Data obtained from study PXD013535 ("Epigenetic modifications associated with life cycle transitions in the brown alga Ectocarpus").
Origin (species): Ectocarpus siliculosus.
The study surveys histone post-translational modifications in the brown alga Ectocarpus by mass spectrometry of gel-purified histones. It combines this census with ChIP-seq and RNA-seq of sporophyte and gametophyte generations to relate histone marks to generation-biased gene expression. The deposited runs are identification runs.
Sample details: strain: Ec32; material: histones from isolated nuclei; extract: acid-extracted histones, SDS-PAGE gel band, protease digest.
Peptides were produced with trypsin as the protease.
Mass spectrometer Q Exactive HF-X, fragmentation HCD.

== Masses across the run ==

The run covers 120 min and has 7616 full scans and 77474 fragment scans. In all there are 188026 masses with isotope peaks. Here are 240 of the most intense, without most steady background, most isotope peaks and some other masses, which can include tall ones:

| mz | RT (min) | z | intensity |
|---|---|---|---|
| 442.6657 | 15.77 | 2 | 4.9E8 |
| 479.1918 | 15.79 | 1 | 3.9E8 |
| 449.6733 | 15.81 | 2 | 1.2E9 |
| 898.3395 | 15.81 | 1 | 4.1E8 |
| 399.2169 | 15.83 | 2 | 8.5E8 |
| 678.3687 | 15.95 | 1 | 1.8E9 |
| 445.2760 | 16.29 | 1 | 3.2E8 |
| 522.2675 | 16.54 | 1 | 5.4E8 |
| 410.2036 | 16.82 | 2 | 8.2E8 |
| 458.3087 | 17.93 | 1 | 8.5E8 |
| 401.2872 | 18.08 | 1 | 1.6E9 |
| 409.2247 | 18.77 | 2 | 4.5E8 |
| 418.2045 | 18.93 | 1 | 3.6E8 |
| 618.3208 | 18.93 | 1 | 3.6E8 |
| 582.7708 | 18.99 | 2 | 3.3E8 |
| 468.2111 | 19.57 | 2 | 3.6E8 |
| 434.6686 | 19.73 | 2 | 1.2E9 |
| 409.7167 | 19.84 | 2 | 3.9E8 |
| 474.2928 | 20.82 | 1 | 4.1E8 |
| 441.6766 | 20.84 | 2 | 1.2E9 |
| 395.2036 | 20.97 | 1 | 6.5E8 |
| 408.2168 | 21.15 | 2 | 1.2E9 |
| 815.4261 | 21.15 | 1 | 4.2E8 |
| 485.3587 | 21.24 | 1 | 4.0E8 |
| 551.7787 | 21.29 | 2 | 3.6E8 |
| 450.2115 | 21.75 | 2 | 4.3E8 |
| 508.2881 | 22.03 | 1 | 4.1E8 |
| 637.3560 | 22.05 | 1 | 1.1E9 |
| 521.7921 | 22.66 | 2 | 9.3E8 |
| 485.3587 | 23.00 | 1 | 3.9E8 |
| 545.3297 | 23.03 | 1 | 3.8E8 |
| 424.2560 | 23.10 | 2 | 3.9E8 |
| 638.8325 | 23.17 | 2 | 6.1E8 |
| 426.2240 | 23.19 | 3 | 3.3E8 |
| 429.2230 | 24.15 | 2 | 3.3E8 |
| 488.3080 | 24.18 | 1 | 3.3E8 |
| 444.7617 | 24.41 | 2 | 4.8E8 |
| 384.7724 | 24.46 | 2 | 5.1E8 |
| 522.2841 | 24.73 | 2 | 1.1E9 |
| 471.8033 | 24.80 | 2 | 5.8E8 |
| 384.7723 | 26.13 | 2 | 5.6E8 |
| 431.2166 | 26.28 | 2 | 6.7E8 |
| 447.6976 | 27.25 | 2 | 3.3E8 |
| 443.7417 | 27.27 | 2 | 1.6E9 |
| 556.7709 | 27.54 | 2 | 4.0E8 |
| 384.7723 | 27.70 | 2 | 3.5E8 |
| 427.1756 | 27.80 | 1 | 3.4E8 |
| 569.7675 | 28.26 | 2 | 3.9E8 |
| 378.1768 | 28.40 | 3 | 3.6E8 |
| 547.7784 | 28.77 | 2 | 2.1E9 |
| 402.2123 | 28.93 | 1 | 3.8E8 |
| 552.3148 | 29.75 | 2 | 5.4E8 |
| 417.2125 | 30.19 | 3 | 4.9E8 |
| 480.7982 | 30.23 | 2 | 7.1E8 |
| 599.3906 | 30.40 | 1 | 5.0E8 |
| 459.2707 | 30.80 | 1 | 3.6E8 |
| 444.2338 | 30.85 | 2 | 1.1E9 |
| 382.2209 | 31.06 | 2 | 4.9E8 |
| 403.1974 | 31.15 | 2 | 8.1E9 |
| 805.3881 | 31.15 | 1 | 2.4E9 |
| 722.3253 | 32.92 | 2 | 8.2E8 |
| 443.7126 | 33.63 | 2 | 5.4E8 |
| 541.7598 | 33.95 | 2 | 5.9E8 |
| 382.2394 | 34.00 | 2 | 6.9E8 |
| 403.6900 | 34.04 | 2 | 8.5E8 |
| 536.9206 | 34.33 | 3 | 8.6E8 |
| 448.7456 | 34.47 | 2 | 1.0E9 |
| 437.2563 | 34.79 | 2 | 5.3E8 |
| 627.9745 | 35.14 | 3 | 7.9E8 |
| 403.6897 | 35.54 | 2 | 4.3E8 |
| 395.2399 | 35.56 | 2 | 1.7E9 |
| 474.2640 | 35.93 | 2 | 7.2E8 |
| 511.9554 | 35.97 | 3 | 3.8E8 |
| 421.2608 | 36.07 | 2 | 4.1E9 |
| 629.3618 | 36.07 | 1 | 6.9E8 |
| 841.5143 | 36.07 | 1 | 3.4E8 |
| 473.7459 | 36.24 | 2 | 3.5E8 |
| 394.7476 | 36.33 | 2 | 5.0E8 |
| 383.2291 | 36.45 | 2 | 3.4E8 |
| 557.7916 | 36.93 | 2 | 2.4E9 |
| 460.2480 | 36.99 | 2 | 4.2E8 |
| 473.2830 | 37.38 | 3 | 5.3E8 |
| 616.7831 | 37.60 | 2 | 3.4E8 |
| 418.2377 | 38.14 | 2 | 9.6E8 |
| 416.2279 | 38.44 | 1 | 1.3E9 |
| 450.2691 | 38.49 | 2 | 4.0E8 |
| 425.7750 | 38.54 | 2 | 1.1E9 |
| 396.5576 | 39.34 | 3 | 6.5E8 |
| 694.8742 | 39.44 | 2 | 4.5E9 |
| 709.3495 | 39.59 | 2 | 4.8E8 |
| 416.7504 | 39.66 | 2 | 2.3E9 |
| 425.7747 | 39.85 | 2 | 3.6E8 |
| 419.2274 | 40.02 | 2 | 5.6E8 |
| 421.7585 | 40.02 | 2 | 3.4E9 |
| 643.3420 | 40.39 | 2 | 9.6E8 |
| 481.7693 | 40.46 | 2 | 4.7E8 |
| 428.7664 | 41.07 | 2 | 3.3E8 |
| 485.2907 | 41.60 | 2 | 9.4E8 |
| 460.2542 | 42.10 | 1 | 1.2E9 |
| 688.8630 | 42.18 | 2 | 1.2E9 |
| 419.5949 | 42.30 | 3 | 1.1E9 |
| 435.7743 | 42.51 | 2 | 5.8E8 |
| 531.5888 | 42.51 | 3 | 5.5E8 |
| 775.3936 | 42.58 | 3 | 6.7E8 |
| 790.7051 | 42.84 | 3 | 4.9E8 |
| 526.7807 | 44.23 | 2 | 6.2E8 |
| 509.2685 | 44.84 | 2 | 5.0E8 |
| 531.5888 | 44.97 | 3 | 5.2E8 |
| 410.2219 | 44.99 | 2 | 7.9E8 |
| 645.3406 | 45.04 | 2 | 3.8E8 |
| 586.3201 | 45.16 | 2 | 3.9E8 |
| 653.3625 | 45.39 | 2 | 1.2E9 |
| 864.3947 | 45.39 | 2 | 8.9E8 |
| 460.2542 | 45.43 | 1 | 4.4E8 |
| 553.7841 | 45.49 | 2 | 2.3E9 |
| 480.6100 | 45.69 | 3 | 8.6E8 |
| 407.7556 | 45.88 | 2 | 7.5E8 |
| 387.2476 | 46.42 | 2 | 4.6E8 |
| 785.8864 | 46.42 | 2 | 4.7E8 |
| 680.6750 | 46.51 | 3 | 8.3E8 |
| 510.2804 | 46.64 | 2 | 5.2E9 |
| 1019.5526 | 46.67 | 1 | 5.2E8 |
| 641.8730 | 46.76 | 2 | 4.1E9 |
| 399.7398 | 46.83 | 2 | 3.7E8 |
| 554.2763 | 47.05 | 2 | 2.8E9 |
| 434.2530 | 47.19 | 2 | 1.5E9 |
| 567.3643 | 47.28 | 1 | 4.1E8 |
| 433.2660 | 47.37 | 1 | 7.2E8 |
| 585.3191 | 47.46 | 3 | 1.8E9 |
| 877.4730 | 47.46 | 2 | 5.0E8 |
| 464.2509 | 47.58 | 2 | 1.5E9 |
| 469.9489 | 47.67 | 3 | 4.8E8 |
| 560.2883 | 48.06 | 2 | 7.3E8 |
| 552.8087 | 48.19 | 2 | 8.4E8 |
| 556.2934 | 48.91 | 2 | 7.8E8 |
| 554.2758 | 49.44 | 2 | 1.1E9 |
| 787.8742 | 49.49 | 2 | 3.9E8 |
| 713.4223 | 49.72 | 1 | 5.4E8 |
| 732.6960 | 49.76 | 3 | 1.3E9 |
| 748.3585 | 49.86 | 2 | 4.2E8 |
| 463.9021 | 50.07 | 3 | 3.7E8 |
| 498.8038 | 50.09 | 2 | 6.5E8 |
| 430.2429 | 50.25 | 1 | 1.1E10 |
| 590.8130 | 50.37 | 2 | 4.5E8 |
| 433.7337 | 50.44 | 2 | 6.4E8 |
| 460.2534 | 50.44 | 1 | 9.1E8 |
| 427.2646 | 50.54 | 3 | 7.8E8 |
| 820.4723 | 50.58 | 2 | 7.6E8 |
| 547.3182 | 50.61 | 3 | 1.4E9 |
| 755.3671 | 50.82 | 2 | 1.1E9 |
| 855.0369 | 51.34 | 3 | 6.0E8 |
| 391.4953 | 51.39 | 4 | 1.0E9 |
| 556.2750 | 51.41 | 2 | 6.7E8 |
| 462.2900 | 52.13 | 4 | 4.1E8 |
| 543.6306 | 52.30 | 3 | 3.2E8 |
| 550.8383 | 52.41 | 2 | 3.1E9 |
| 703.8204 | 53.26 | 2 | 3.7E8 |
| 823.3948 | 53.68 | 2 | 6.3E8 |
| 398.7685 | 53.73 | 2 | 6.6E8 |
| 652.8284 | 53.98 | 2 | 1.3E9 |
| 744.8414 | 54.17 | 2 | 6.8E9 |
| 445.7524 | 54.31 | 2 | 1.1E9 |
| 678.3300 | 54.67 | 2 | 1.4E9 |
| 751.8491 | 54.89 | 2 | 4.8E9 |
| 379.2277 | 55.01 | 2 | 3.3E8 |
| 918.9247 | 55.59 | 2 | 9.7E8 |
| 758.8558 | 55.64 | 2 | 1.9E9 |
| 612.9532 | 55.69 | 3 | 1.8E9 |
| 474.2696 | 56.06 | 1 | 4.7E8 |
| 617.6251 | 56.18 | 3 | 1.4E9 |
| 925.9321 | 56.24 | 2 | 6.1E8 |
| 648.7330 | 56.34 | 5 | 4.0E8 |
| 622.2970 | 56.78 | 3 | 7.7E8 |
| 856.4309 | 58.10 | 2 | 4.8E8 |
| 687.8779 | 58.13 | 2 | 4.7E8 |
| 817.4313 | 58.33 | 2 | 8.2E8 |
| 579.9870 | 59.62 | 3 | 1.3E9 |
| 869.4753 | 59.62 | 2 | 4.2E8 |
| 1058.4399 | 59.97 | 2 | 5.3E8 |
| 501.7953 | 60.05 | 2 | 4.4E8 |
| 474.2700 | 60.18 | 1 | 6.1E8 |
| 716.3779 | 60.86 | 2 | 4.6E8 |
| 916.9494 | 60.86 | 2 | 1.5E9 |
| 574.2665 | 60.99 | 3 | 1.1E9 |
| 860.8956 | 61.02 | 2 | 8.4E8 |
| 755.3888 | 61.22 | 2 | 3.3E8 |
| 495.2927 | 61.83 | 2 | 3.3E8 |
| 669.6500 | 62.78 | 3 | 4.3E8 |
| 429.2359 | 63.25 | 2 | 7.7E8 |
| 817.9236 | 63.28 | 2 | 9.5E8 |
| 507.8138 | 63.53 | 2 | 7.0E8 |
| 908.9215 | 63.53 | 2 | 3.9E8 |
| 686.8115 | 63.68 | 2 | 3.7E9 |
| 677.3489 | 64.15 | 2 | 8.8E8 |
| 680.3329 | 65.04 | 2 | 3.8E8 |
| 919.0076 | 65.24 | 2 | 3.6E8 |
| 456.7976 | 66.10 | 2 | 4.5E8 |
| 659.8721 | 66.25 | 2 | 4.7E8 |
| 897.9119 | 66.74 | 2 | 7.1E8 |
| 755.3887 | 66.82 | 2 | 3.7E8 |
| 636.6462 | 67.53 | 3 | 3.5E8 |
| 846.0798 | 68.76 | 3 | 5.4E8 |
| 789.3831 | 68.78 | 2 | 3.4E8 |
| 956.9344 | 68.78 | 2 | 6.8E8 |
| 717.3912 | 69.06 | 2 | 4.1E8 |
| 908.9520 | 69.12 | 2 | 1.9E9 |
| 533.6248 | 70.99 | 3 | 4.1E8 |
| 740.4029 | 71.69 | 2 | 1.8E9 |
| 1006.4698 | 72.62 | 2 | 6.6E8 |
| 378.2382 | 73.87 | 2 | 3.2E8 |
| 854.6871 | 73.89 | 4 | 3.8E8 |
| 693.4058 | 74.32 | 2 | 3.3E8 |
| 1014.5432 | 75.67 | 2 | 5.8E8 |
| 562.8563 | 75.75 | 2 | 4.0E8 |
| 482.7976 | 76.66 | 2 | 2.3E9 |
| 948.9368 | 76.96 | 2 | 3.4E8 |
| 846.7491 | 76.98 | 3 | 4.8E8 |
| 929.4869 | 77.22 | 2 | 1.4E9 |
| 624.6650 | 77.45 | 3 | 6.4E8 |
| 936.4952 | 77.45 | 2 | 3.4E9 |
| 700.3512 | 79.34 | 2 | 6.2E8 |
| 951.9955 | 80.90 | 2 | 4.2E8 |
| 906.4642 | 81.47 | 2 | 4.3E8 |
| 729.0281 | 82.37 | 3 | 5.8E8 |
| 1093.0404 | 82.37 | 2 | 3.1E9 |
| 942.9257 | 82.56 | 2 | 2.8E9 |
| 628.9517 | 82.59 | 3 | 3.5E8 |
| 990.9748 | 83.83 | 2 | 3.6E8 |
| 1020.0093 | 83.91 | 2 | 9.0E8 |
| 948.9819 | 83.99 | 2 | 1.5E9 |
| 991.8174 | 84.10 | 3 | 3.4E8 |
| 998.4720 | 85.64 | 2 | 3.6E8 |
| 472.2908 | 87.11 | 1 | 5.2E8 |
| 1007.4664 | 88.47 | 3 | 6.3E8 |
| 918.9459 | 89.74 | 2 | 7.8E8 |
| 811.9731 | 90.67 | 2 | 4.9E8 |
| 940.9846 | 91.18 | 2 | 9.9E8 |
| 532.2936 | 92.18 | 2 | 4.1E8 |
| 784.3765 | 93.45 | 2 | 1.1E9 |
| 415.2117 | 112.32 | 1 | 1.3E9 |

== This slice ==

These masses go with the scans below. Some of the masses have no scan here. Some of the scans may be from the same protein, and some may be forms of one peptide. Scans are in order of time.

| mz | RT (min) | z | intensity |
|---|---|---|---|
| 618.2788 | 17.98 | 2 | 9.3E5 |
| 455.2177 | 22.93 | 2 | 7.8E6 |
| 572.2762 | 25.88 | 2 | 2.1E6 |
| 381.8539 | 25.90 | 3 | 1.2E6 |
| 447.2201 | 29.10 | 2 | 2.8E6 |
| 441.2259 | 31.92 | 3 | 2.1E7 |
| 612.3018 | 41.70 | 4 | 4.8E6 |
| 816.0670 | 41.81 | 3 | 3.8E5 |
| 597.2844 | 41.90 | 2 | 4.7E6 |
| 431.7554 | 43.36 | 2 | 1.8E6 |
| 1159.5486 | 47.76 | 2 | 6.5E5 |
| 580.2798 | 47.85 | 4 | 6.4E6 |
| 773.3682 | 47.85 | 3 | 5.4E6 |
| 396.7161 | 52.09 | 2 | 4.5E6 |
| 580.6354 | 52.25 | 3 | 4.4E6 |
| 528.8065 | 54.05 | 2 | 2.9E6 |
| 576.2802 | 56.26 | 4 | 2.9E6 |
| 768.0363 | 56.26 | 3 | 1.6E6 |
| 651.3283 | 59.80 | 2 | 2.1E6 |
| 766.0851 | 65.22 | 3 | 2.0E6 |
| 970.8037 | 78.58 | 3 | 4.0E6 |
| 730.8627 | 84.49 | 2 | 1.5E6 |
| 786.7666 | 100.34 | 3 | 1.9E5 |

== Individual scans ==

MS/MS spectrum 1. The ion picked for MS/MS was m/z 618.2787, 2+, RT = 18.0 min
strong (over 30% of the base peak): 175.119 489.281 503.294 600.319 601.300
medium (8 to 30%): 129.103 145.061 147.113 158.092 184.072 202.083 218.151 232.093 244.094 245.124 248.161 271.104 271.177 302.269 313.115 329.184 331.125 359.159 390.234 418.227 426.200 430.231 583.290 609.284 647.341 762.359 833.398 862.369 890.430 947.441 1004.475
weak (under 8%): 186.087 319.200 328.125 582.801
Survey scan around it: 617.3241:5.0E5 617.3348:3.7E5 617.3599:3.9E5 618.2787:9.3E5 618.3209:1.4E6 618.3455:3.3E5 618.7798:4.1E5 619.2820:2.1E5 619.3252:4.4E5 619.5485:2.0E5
Likeliest peptide: SGSGGGADGAEAATK
P(correct): 0.99
Other possibilities: none
Source protein: Uncharacterized protein (Esi_0303_0008, D7FWE0)
Peak annotations: y1 at 147.113, y2 at 248.161, y3 at 319.200, y4 at 390.234, y7 at 647.341, y8 at 762.359, y9 at 833.398, y10 at 890.430, y11 at 947.441, y12 at 1004.475, b2 at 145.061, b3 at 232.093, y1-H2O at 129.103, b4-H2O at 271.104, b5-H2O at 328.125, precursor-H2O²⁺ at 609.284, internal GSG-H2O at 184.072, internal GGA at 186.087, internal GSG at 202.083, internal GAD at 244.094

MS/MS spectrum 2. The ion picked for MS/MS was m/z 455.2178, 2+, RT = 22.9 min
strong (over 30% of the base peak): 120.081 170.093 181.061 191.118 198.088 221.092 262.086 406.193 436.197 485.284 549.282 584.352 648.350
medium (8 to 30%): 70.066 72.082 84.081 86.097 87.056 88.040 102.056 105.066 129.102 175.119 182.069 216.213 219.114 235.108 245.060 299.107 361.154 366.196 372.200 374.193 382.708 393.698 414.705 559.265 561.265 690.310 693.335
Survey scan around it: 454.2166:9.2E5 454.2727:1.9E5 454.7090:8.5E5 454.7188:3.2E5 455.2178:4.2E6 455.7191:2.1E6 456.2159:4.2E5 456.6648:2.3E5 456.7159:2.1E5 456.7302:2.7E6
Likeliest peptide: NM[+15.9949]VLNM[+15.9949]R
P(correct): 0.99
Other possibilities: none
Source protein: EF-hand domain-containing protein (Esi_0178_0041, D7FNB9)
Peak annotations: y1 at 175.119, y3 at 436.197, y4 at 549.282, y5 at 648.350, b2 at 262.086, b3 at 361.154, y3-CH4SO at 372.200, y4-CH4SO at 485.284, y5-CH4SO at 584.352, b2-CH4SO at 198.088, b2-NH3 at 245.060, a1 at 87.056, Imm-V at 72.082, Imm-L/I at 86.097

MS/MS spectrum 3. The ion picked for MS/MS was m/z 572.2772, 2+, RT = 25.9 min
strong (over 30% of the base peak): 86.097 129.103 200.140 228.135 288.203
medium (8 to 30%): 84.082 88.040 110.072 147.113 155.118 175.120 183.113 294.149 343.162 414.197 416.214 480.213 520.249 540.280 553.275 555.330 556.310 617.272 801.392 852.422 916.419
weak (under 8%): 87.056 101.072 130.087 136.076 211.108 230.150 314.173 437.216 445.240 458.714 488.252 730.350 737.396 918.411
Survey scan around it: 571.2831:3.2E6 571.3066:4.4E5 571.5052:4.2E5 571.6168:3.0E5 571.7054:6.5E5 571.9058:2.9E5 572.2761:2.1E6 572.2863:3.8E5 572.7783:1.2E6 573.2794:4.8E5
Likeliest peptide: NLDALHGEM[+15.9949]K
P(correct): 0.99
Other possibilities: none
Source protein: EF-hand domain-containing protein (Esi_0178_0041, D7FNB9)
Peak annotations: y1 at 147.113, y2 at 294.149, y4 at 480.213, y5 at 617.272, y6 at 730.350, y7 at 801.392, y8 at 916.419, y8²⁺ at 458.714, b2 at 228.135, b3 at 343.162, b4 at 414.197, y1-H2O at 129.103, y1-NH3 at 130.087, y2-CH4SO at 230.150, y4-CH4SO at 416.214, y5-CH4SO at 553.275, y7-CH4SO at 737.396, y8-CH4SO at 852.422, b2-NH3 at 211.108, a1 at 87.056, a2 at 200.140, precursor-CH4SO²⁺ at 540.280, internal DALH at 437.216, Imm-K-NH3 at 84.082, Imm-L/I at 86.097, Imm-D at 88.040, Imm-H at 110.072

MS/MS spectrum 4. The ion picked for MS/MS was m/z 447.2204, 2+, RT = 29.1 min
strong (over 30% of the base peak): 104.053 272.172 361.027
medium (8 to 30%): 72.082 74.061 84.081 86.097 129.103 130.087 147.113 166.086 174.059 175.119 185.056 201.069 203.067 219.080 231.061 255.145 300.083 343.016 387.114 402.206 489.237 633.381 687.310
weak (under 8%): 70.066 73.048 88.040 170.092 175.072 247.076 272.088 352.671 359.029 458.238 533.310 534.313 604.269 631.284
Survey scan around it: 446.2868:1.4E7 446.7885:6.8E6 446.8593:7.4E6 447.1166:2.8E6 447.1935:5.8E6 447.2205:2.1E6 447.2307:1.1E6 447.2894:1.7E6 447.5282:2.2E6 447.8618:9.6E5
Likeliest peptide: NMVLNM[+15.9949]R
P(correct): 0.80
Other possibilities: NM[+15.9949]VLNMR 0.10
The peaks do not settle the modification site.
Source protein: EF-hand domain-containing protein (Esi_0178_0041, D7FNB9)
Peak annotations, taking the likeliest candidate: y1 at 175.119, b4 at 458.238, Imm-V at 72.082, Imm-L/I at 86.097, Imm-M at 104.053

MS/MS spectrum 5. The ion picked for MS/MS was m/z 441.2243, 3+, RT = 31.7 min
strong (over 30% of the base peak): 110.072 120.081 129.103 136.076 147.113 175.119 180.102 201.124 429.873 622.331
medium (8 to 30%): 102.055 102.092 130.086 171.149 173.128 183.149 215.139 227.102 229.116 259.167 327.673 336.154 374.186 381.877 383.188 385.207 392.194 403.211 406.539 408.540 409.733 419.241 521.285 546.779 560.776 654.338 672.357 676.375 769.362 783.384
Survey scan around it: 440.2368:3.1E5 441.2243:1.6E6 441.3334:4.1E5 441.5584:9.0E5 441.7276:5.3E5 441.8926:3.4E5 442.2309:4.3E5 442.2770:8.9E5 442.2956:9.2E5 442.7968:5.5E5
Likeliest peptide: NPEVVEGM[+15.9949]FRK
P(correct): 0.90
Other possibilities: none
Source protein: EF-hand domain-containing protein (Esi_0178_0041, D7FNB9)
Peak annotations: y1 at 147.113, y5 at 654.338, y5²⁺ at 327.673, y6 at 783.384, y6²⁺ at 392.194, y10³⁺ at 403.211, y1-H2O at 129.103, y1-NH3 at 130.086, y6-H2O²⁺ at 383.188, y9-H2O²⁺ at 546.779, internal VVEG at 385.207, Imm-E at 102.055, Imm-F at 120.081

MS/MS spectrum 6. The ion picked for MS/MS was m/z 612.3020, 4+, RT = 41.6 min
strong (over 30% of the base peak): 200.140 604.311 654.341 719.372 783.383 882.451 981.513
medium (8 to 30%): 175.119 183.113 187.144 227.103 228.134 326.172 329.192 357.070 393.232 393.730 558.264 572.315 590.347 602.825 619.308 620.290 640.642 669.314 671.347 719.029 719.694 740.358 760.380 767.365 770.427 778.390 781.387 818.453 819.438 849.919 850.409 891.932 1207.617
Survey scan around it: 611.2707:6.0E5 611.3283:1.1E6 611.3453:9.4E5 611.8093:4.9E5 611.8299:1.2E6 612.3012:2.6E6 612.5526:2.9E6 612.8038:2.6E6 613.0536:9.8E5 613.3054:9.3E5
Likeliest peptide: NLDALHGEM[+15.9949]KNPEVVEGM[+15.9949]FRK
P(correct): 0.99
Other possibilities: none
Source protein: EF-hand domain-containing protein (Esi_0178_0041, D7FNB9)
Peak annotations: y5 at 654.341, y6 at 783.383, y7 at 882.451, y8 at 981.513, y10 at 1207.617, y10²⁺ at 604.311, y15²⁺ at 891.932, y16³⁺ at 640.642, y19³⁺ at 740.358, b2 at 228.134, b8 at 850.409, b11²⁺ at 620.290, b20³⁺ at 767.365, y7-CH4SO at 818.453, y10-CH4SO²⁺ at 572.315, a2 at 200.140, internal PE at 227.103, internal PEV at 326.172

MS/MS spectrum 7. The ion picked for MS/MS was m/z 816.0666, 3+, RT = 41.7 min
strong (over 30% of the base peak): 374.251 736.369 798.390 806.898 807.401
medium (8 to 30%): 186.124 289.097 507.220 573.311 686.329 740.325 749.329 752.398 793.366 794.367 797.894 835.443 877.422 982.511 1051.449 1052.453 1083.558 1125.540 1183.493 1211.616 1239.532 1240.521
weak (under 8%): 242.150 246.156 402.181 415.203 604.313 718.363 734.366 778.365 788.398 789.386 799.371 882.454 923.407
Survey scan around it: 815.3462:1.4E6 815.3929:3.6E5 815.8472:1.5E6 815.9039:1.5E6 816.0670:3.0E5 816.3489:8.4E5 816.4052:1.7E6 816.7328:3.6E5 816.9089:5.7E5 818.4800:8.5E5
Likeliest peptide: NLDALHGEM[+15.9949]KNPEVVEGM[+15.9949]FRK
P(correct): 0.60
Other possibilities: none
Source protein: EF-hand domain-containing protein (Esi_0178_0041, D7FNB9), if the peptide is right
Peak annotations: y7 at 882.454, y10²⁺ at 604.313, b10 at 1125.540

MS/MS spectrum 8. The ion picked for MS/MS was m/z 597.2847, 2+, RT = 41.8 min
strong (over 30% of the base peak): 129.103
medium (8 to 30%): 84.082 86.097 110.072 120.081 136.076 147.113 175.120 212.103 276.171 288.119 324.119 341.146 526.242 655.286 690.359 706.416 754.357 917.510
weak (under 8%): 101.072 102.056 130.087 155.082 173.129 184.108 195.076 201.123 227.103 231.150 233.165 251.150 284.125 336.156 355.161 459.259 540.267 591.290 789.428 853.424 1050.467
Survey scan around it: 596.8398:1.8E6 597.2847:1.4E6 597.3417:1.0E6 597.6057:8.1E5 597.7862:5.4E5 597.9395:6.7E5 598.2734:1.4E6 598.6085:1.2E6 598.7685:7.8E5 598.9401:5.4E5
Likeliest peptide: NPEVVEGM[+15.9949]FR
P(correct): 0.99
Other possibilities: none
Source protein: EF-hand domain-containing protein (Esi_0178_0041, D7FNB9)
Peak annotations: y1 at 175.120, y4 at 526.242, y5 at 655.286, y6 at 754.357, y7 at 853.424, y9²⁺ at 540.267, b2 at 212.103, b3 at 341.146, y5-CH4SO at 591.290, y6-CH4SO at 690.359, y7-CH4SO at 789.428, b2-NH3 at 195.076, b3-NH3 at 324.119, a2 at 184.108, Imm-E at 102.056, Imm-F at 120.081

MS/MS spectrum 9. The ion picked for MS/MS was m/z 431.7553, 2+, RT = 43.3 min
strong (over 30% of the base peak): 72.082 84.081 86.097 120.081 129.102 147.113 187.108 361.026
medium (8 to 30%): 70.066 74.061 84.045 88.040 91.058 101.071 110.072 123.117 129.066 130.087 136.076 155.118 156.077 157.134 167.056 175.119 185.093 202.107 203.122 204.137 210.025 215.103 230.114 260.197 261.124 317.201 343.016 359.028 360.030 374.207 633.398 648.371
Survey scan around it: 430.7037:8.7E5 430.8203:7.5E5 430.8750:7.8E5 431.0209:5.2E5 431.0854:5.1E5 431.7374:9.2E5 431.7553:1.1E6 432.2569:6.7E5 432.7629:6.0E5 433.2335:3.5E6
Likeliest peptide: GATPYLLK
P(correct): 0.95
Other possibilities: none
Source protein: Uncharacterized protein (Esi_0303_0008, D7FWE0)
Peak annotations: y1 at 147.113, y2 at 260.197, y5 at 633.398, y5²⁺ at 317.201, b2 at 129.066, b3 at 230.114, y1-H2O at 129.102, y1-NH3 at 130.087, a2 at 101.071, internal PYL at 374.207, Imm-P at 70.066, Imm-T at 74.061, Imm-K-NH3 at 84.081, Imm-L/I at 86.097, Imm-Y at 136.076

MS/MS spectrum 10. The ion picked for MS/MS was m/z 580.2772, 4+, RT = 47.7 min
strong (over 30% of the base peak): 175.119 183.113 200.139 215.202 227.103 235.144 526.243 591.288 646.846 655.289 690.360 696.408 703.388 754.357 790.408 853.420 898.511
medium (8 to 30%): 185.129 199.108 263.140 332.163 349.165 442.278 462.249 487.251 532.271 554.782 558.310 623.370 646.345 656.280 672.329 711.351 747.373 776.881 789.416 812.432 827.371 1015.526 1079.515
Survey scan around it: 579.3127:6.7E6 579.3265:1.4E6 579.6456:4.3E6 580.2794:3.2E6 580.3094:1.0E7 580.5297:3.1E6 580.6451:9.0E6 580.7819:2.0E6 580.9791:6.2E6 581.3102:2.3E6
Against scan 6, the neutral mass is about 128.10 Da lighter. Moved by the same mass: that scan's y5 to 526.243 (y4 here), y6 to 655.289 (y5 here), y7 to 754.357 (y6 here), y8 to 853.420 (y7 here), y10 to 1079.515 (y9 here).
Likeliest peptide: NLDALHGEM[+15.9949]KNPEVVEGM[+15.9949]FR
P(correct): 0.90
Other possibilities: none
Source protein: EF-hand domain-containing protein (Esi_0178_0041, D7FNB9)
Peak annotations: y1 at 175.119, y4 at 526.243, y5 at 655.289, y6 at 754.357, y7 at 853.420, y9 at 1079.515, y4-CH4SO at 462.249, y5-CH4SO at 591.288, y6-CH4SO at 690.360, y9-CH4SO at 1015.526, a2 at 200.139

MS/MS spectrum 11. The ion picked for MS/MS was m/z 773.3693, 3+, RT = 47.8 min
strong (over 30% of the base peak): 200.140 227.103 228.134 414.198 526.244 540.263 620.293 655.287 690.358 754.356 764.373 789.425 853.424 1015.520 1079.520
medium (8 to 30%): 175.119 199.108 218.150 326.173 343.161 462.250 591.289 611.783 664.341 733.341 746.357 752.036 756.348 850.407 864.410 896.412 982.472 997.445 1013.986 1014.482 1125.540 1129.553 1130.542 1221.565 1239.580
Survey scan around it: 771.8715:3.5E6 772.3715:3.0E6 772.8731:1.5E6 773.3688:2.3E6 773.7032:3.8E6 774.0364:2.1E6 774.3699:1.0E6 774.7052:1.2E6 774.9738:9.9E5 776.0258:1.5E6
The same neutral mass as scan 10, at another charge and at about the same time. Shared peaks include scan 10's y1, y4, y5, y6, y7 and y9.
Likeliest peptide: NLDALHGEM[+15.9949]KNPEVVEGM[+15.9949]FR
P(correct): 0.99
Other possibilities: none
Source protein: EF-hand domain-containing protein (Esi_0178_0041, D7FNB9)
Peak annotations: y1 at 175.119, y4 at 526.244, y5 at 655.287, y6 at 754.356, y7 at 853.424, y8 at 982.472, y9 at 1079.520, y9²⁺ at 540.263, y15²⁺ at 896.412, b2 at 228.134, b3 at 343.161, b4 at 414.198, b6 at 664.341, b8 at 850.407, b9 at 997.445, b10 at 1125.540, b11 at 1239.580, b11²⁺ at 620.293, b13²⁺ at 733.341, y4-CH4SO at 462.250, y5-CH4SO at 591.289, y6-CH4SO at 690.358, y7-CH4SO at 789.425, y9-CH4SO at 1015.520, y15-CH4SO²⁺ at 864.410, b11-H2O at 1221.565, b11-NH3²⁺ at 611.783, a2 at 200.140, precursor-CH4SO³⁺ at 752.036, internal PE-CO at 199.108, internal PE at 227.103, internal PEV at 326.173

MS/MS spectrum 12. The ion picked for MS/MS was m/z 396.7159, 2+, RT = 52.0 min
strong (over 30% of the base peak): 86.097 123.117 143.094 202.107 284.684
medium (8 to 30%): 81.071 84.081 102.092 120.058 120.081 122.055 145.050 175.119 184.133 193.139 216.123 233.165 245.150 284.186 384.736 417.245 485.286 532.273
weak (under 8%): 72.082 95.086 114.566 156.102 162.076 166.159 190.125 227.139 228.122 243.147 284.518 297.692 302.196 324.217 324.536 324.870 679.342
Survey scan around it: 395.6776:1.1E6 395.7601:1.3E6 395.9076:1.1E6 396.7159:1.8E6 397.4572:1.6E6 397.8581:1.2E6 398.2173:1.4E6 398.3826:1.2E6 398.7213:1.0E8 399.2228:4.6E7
Likeliest peptide: FIVGDNK
P(correct): 0.85
Other possibilities: none
Source protein: Uncharacterized protein (Esi_0099_0105, D8LUD3)
Peak annotations: b4 at 417.245, b5 at 532.273, b2-H2O at 243.147, a2 at 233.165, Imm-V at 72.082, Imm-K-NH3 at 84.081, Imm-L/I at 86.097, Imm-F at 120.081

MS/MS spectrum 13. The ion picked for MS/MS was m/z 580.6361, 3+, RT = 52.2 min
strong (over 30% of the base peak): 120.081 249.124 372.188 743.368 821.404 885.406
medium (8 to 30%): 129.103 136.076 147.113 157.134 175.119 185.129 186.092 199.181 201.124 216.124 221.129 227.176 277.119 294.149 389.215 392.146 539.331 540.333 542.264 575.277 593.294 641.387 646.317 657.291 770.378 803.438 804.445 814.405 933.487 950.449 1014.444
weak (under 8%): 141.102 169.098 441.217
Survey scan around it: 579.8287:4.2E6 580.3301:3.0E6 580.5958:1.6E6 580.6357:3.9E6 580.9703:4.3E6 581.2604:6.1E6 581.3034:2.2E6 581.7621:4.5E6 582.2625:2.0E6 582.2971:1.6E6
Likeliest peptide: no peptide assigned
Seems to contain ions of: FEDIDTFM[+15.9949]K, 2+, precursor 581.26. Ions: y1 at 147.113, b2 at 277.119, y2 at 294.149, b3 at 392.146, y3 at 441.217, y4 at 542.264, y5 at 657.291, y6 at 770.378, y7 at 885.406, y8 at 1014.444

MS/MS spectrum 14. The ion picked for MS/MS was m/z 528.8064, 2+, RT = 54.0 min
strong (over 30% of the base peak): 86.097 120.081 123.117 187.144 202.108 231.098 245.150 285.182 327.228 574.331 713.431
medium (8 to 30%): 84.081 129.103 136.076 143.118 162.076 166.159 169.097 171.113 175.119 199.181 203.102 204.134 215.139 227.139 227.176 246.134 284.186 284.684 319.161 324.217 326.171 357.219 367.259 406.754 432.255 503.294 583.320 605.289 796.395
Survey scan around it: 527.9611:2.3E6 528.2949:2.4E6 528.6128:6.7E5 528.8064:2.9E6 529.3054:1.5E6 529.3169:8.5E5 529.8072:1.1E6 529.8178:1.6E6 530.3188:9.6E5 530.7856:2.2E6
Likeliest peptide: TELPAALVSR
P(correct): 0.90
Other possibilities: none
Source protein: Uncharacterized protein (Esi_0303_0008, D7FWE0)
Peak annotations: y1 at 175.119, y7 at 713.431, y7²⁺ at 357.219, b2 at 231.098, b3-H2O at 326.171, a2 at 203.102, Imm-L/I at 86.097

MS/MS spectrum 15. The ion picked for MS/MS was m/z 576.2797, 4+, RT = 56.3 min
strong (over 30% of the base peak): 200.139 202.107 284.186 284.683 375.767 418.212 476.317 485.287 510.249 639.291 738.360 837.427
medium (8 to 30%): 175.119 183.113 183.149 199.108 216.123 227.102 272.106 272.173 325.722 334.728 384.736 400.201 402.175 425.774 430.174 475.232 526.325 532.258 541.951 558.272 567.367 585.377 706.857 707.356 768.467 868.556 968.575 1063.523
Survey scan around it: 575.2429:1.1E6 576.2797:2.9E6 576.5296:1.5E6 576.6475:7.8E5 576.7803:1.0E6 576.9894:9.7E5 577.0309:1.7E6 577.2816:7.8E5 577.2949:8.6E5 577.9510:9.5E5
Against scan 10, this peptide measures about 15.99 Da lighter. The peaks in common include that scan's y1. Shifted by that mass: scan 10's y4 to 510.249, y5 to 639.291, y6 to 738.360, y7 to 837.427, y9 to 1063.523.
Likeliest peptide: NLDALHGEM[+15.9949]KNPEVVEGMFR
P(correct): 0.90
Other possibilities: none
Source protein: EF-hand domain-containing protein (Esi_0178_0041, D7FNB9)
Peak annotations: y1 at 175.119, y4 at 510.249, y5 at 639.291, y6 at 738.360, y7 at 837.427, y9 at 1063.523, a2 at 200.139

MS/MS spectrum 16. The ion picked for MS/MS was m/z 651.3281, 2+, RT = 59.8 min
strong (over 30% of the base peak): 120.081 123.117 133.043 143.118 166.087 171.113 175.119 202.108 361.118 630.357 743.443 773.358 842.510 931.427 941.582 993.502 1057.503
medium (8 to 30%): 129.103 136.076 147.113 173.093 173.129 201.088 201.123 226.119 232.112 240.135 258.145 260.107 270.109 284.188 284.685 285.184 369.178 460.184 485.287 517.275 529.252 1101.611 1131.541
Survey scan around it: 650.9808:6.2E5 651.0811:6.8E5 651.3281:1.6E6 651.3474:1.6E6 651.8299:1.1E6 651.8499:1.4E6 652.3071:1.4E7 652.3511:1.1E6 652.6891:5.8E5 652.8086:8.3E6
Likeliest peptide: AVSLGTPWDAER
P(correct): 0.90
Other possibilities: none
Source protein: Uncharacterized protein (Esi_0303_0008, D7FWE0)
Peak annotations: y1 at 175.119, y6 at 773.358, y8 at 931.427, y10 at 1131.541, b2 at 171.113, b3 at 258.145, b3-H2O at 240.135, a2 at 143.118

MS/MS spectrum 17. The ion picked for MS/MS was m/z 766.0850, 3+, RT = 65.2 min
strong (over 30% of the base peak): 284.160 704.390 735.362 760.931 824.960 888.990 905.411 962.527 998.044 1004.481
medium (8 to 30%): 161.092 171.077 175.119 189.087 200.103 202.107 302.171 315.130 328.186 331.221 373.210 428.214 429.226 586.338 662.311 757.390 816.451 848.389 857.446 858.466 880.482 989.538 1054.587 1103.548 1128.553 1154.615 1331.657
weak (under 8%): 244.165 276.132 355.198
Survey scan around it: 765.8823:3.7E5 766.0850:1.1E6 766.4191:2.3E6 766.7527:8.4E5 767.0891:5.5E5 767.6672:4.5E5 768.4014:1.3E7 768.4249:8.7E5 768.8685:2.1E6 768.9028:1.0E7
Likeliest peptide: STLAFQQLPRPSLPSSPTAAAR
P(correct): 0.99
Other possibilities: none
Source protein: Uncharacterized protein (Esi_0303_0008, D7FWE0)
Peak annotations: y1 at 175.119, y9 at 857.446, y9²⁺ at 429.226, y12 at 1154.615, y14²⁺ at 704.390, y15²⁺ at 760.931, y16²⁺ at 824.960, y17²⁺ at 888.990, y18²⁺ at 962.527, y19²⁺ at 998.044, y20²⁺ at 1054.587, b2 at 189.087, b3 at 302.171, b4 at 373.210, y16-NH3²⁺ at 816.451, y17-NH3²⁺ at 880.482, y19-NH3²⁺ at 989.538, b2-H2O at 171.077, b3-H2O at 284.160, b4-H2O at 355.198, a2 at 161.092, internal FQ at 276.132

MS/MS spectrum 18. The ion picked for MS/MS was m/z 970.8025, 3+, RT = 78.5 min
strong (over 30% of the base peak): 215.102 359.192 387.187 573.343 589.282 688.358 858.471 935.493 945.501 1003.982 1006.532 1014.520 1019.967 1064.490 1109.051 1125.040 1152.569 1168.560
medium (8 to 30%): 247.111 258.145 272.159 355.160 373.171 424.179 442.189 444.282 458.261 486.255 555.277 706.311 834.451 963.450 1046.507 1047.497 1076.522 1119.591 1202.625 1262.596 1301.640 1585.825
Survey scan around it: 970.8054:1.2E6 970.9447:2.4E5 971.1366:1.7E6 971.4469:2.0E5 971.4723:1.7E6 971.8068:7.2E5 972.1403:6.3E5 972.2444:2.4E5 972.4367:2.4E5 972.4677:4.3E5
Likeliest peptide: no peptide assigned

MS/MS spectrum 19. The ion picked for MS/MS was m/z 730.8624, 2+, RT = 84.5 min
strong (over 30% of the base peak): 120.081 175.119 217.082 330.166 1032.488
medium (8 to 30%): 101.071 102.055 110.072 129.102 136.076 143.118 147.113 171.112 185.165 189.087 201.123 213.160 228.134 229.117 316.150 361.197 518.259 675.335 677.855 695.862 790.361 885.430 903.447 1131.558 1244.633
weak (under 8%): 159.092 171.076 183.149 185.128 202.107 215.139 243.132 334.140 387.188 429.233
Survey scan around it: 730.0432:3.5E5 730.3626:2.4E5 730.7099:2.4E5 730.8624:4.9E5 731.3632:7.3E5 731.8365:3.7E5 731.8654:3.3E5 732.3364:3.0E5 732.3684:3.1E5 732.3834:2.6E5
Likeliest peptide: SELVELDQWWR
P(correct): 0.99
Other possibilities: none
Source protein: Uncharacterized protein (Esi_0303_0008, D7FWE0)
Peak annotations: y1 at 175.119, y2 at 361.197, y4 at 675.335, y5 at 790.361, y6 at 903.447, y7 at 1032.488, y8 at 1131.558, y9 at 1244.633, b2 at 217.082, b3 at 330.166, b4 at 429.233, y6-H2O at 885.430, a2 at 189.087, internal LV-CO at 185.165, internal VE-CO at 201.123, internal LV at 213.160, internal EL-CO at 215.139, internal VE at 229.117, internal EL at 243.132, Imm-Q at 101.071, Imm-E at 102.055, Imm-W at 159.092

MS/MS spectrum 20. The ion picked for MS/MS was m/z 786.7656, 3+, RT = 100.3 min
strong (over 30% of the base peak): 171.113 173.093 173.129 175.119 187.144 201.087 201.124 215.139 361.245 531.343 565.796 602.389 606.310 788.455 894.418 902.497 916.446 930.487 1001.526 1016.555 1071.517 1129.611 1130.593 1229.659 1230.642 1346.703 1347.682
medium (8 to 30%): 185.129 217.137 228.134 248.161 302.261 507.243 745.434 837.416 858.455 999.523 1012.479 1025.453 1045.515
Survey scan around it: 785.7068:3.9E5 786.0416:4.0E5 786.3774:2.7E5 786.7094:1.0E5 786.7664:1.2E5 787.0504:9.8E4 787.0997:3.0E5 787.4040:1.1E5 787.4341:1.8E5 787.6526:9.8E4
Likeliest peptide: TLGPDHPLVAEVLNNWAGLLTK
P(correct): 0.99
Other possibilities: none
Source protein: NB-ARC and TPR repeat-containig protein (Esi_0056_0003, D8LPV9)
Peak annotations: y2 at 248.161, y3 at 361.245, y5 at 531.343, y6 at 602.389, y7 at 788.455, y8 at 902.497, y9 at 1016.555, b2 at 215.139, b9 at 930.487, b10 at 1001.526, b11 at 1130.593, b11²⁺ at 565.796, b12 at 1229.659, b19²⁺ at 999.523, a2 at 187.144, internal LG at 171.113, internal AE-CO at 173.093, internal AE at 201.087, internal LN at 228.134

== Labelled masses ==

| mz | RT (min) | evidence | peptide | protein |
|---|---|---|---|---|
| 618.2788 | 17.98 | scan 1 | SGSGGGADGAEAATK | Uncharacterized protein (D7FWE0) |
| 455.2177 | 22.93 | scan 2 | NM[+15.9949]VLNM[+15.9949]R | EF-hand domain-containing protein (D7FNB9) |
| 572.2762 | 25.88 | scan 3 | NLDALHGEM[+15.9949]K | EF-hand domain-containing protein (D7FNB9) |
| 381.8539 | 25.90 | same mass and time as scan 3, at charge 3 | NLDALHGEM[+15.9949]K | EF-hand domain-containing protein (D7FNB9) |
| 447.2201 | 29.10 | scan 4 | NMVLNM[+15.9949]R (site uncertain) | EF-hand domain-containing protein (D7FNB9) |
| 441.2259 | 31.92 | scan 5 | NPEVVEGM[+15.9949]FRK | EF-hand domain-containing protein (D7FNB9) |
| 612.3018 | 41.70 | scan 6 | NLDALHGEM[+15.9949]KNPEVVEGM[+15.9949]FRK | EF-hand domain-containing protein (D7FNB9) |
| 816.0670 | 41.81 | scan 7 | NLDALHGEM[+15.9949]KNPEVVEGM[+15.9949]FRK (uncertain) | EF-hand domain-containing protein (D7FNB9), if the peptide is right |
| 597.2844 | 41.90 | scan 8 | NPEVVEGM[+15.9949]FR | EF-hand domain-containing protein (D7FNB9) |
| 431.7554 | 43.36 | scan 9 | GATPYLLK | Uncharacterized protein (D7FWE0) |
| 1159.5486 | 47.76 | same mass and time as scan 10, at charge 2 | NLDALHGEM[+15.9949]KNPEVVEGM[+15.9949]FR | EF-hand domain-containing protein (D7FNB9) |
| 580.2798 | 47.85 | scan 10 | NLDALHGEM[+15.9949]KNPEVVEGM[+15.9949]FR | EF-hand domain-containing protein (D7FNB9) |
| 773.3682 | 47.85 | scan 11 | NLDALHGEM[+15.9949]KNPEVVEGM[+15.9949]FR | EF-hand domain-containing protein (D7FNB9) |
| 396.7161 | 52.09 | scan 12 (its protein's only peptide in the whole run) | FIVGDNK | Uncharacterized protein (D8LUD3) (rests on one peptide) |
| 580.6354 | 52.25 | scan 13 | no label | - |
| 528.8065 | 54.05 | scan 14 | TELPAALVSR | Uncharacterized protein (D7FWE0) |
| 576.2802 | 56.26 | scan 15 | NLDALHGEM[+15.9949]KNPEVVEGMFR | EF-hand domain-containing protein (D7FNB9) |
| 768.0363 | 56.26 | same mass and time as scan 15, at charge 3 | NLDALHGEM[+15.9949]KNPEVVEGMFR | EF-hand domain-containing protein (D7FNB9) |
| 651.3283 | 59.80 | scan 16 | AVSLGTPWDAER | Uncharacterized protein (D7FWE0) |
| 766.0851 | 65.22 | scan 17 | STLAFQQLPRPSLPSSPTAAAR | Uncharacterized protein (D7FWE0) |
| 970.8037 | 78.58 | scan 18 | no label | - |
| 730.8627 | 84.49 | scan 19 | SELVELDQWWR | Uncharacterized protein (D7FWE0) |
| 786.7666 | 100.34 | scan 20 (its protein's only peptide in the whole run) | TLGPDHPLVAEVLNNWAGLLTK | NB-ARC and TPR repeat-containig protein (D8LPV9) (rests on one peptide) |

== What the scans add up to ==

- Scans 1, 9, 14, 16, 17 and 19: 6 peptides of Uncharacterized protein (Esi_0303_0008, D7FWE0). These scans cover residues 43-71, 107-128, 199-210 and 264-278 of its 285 residues.
- Scans 2, 3, 4, 5, 6, 8, 10, 11 and 15: 6 peptides of EF-hand domain-containing protein (Esi_0178_0041, D7FNB9). These scans cover residues 47-53 and 177-197 of its 260 residues. Scan 7 may belong here too.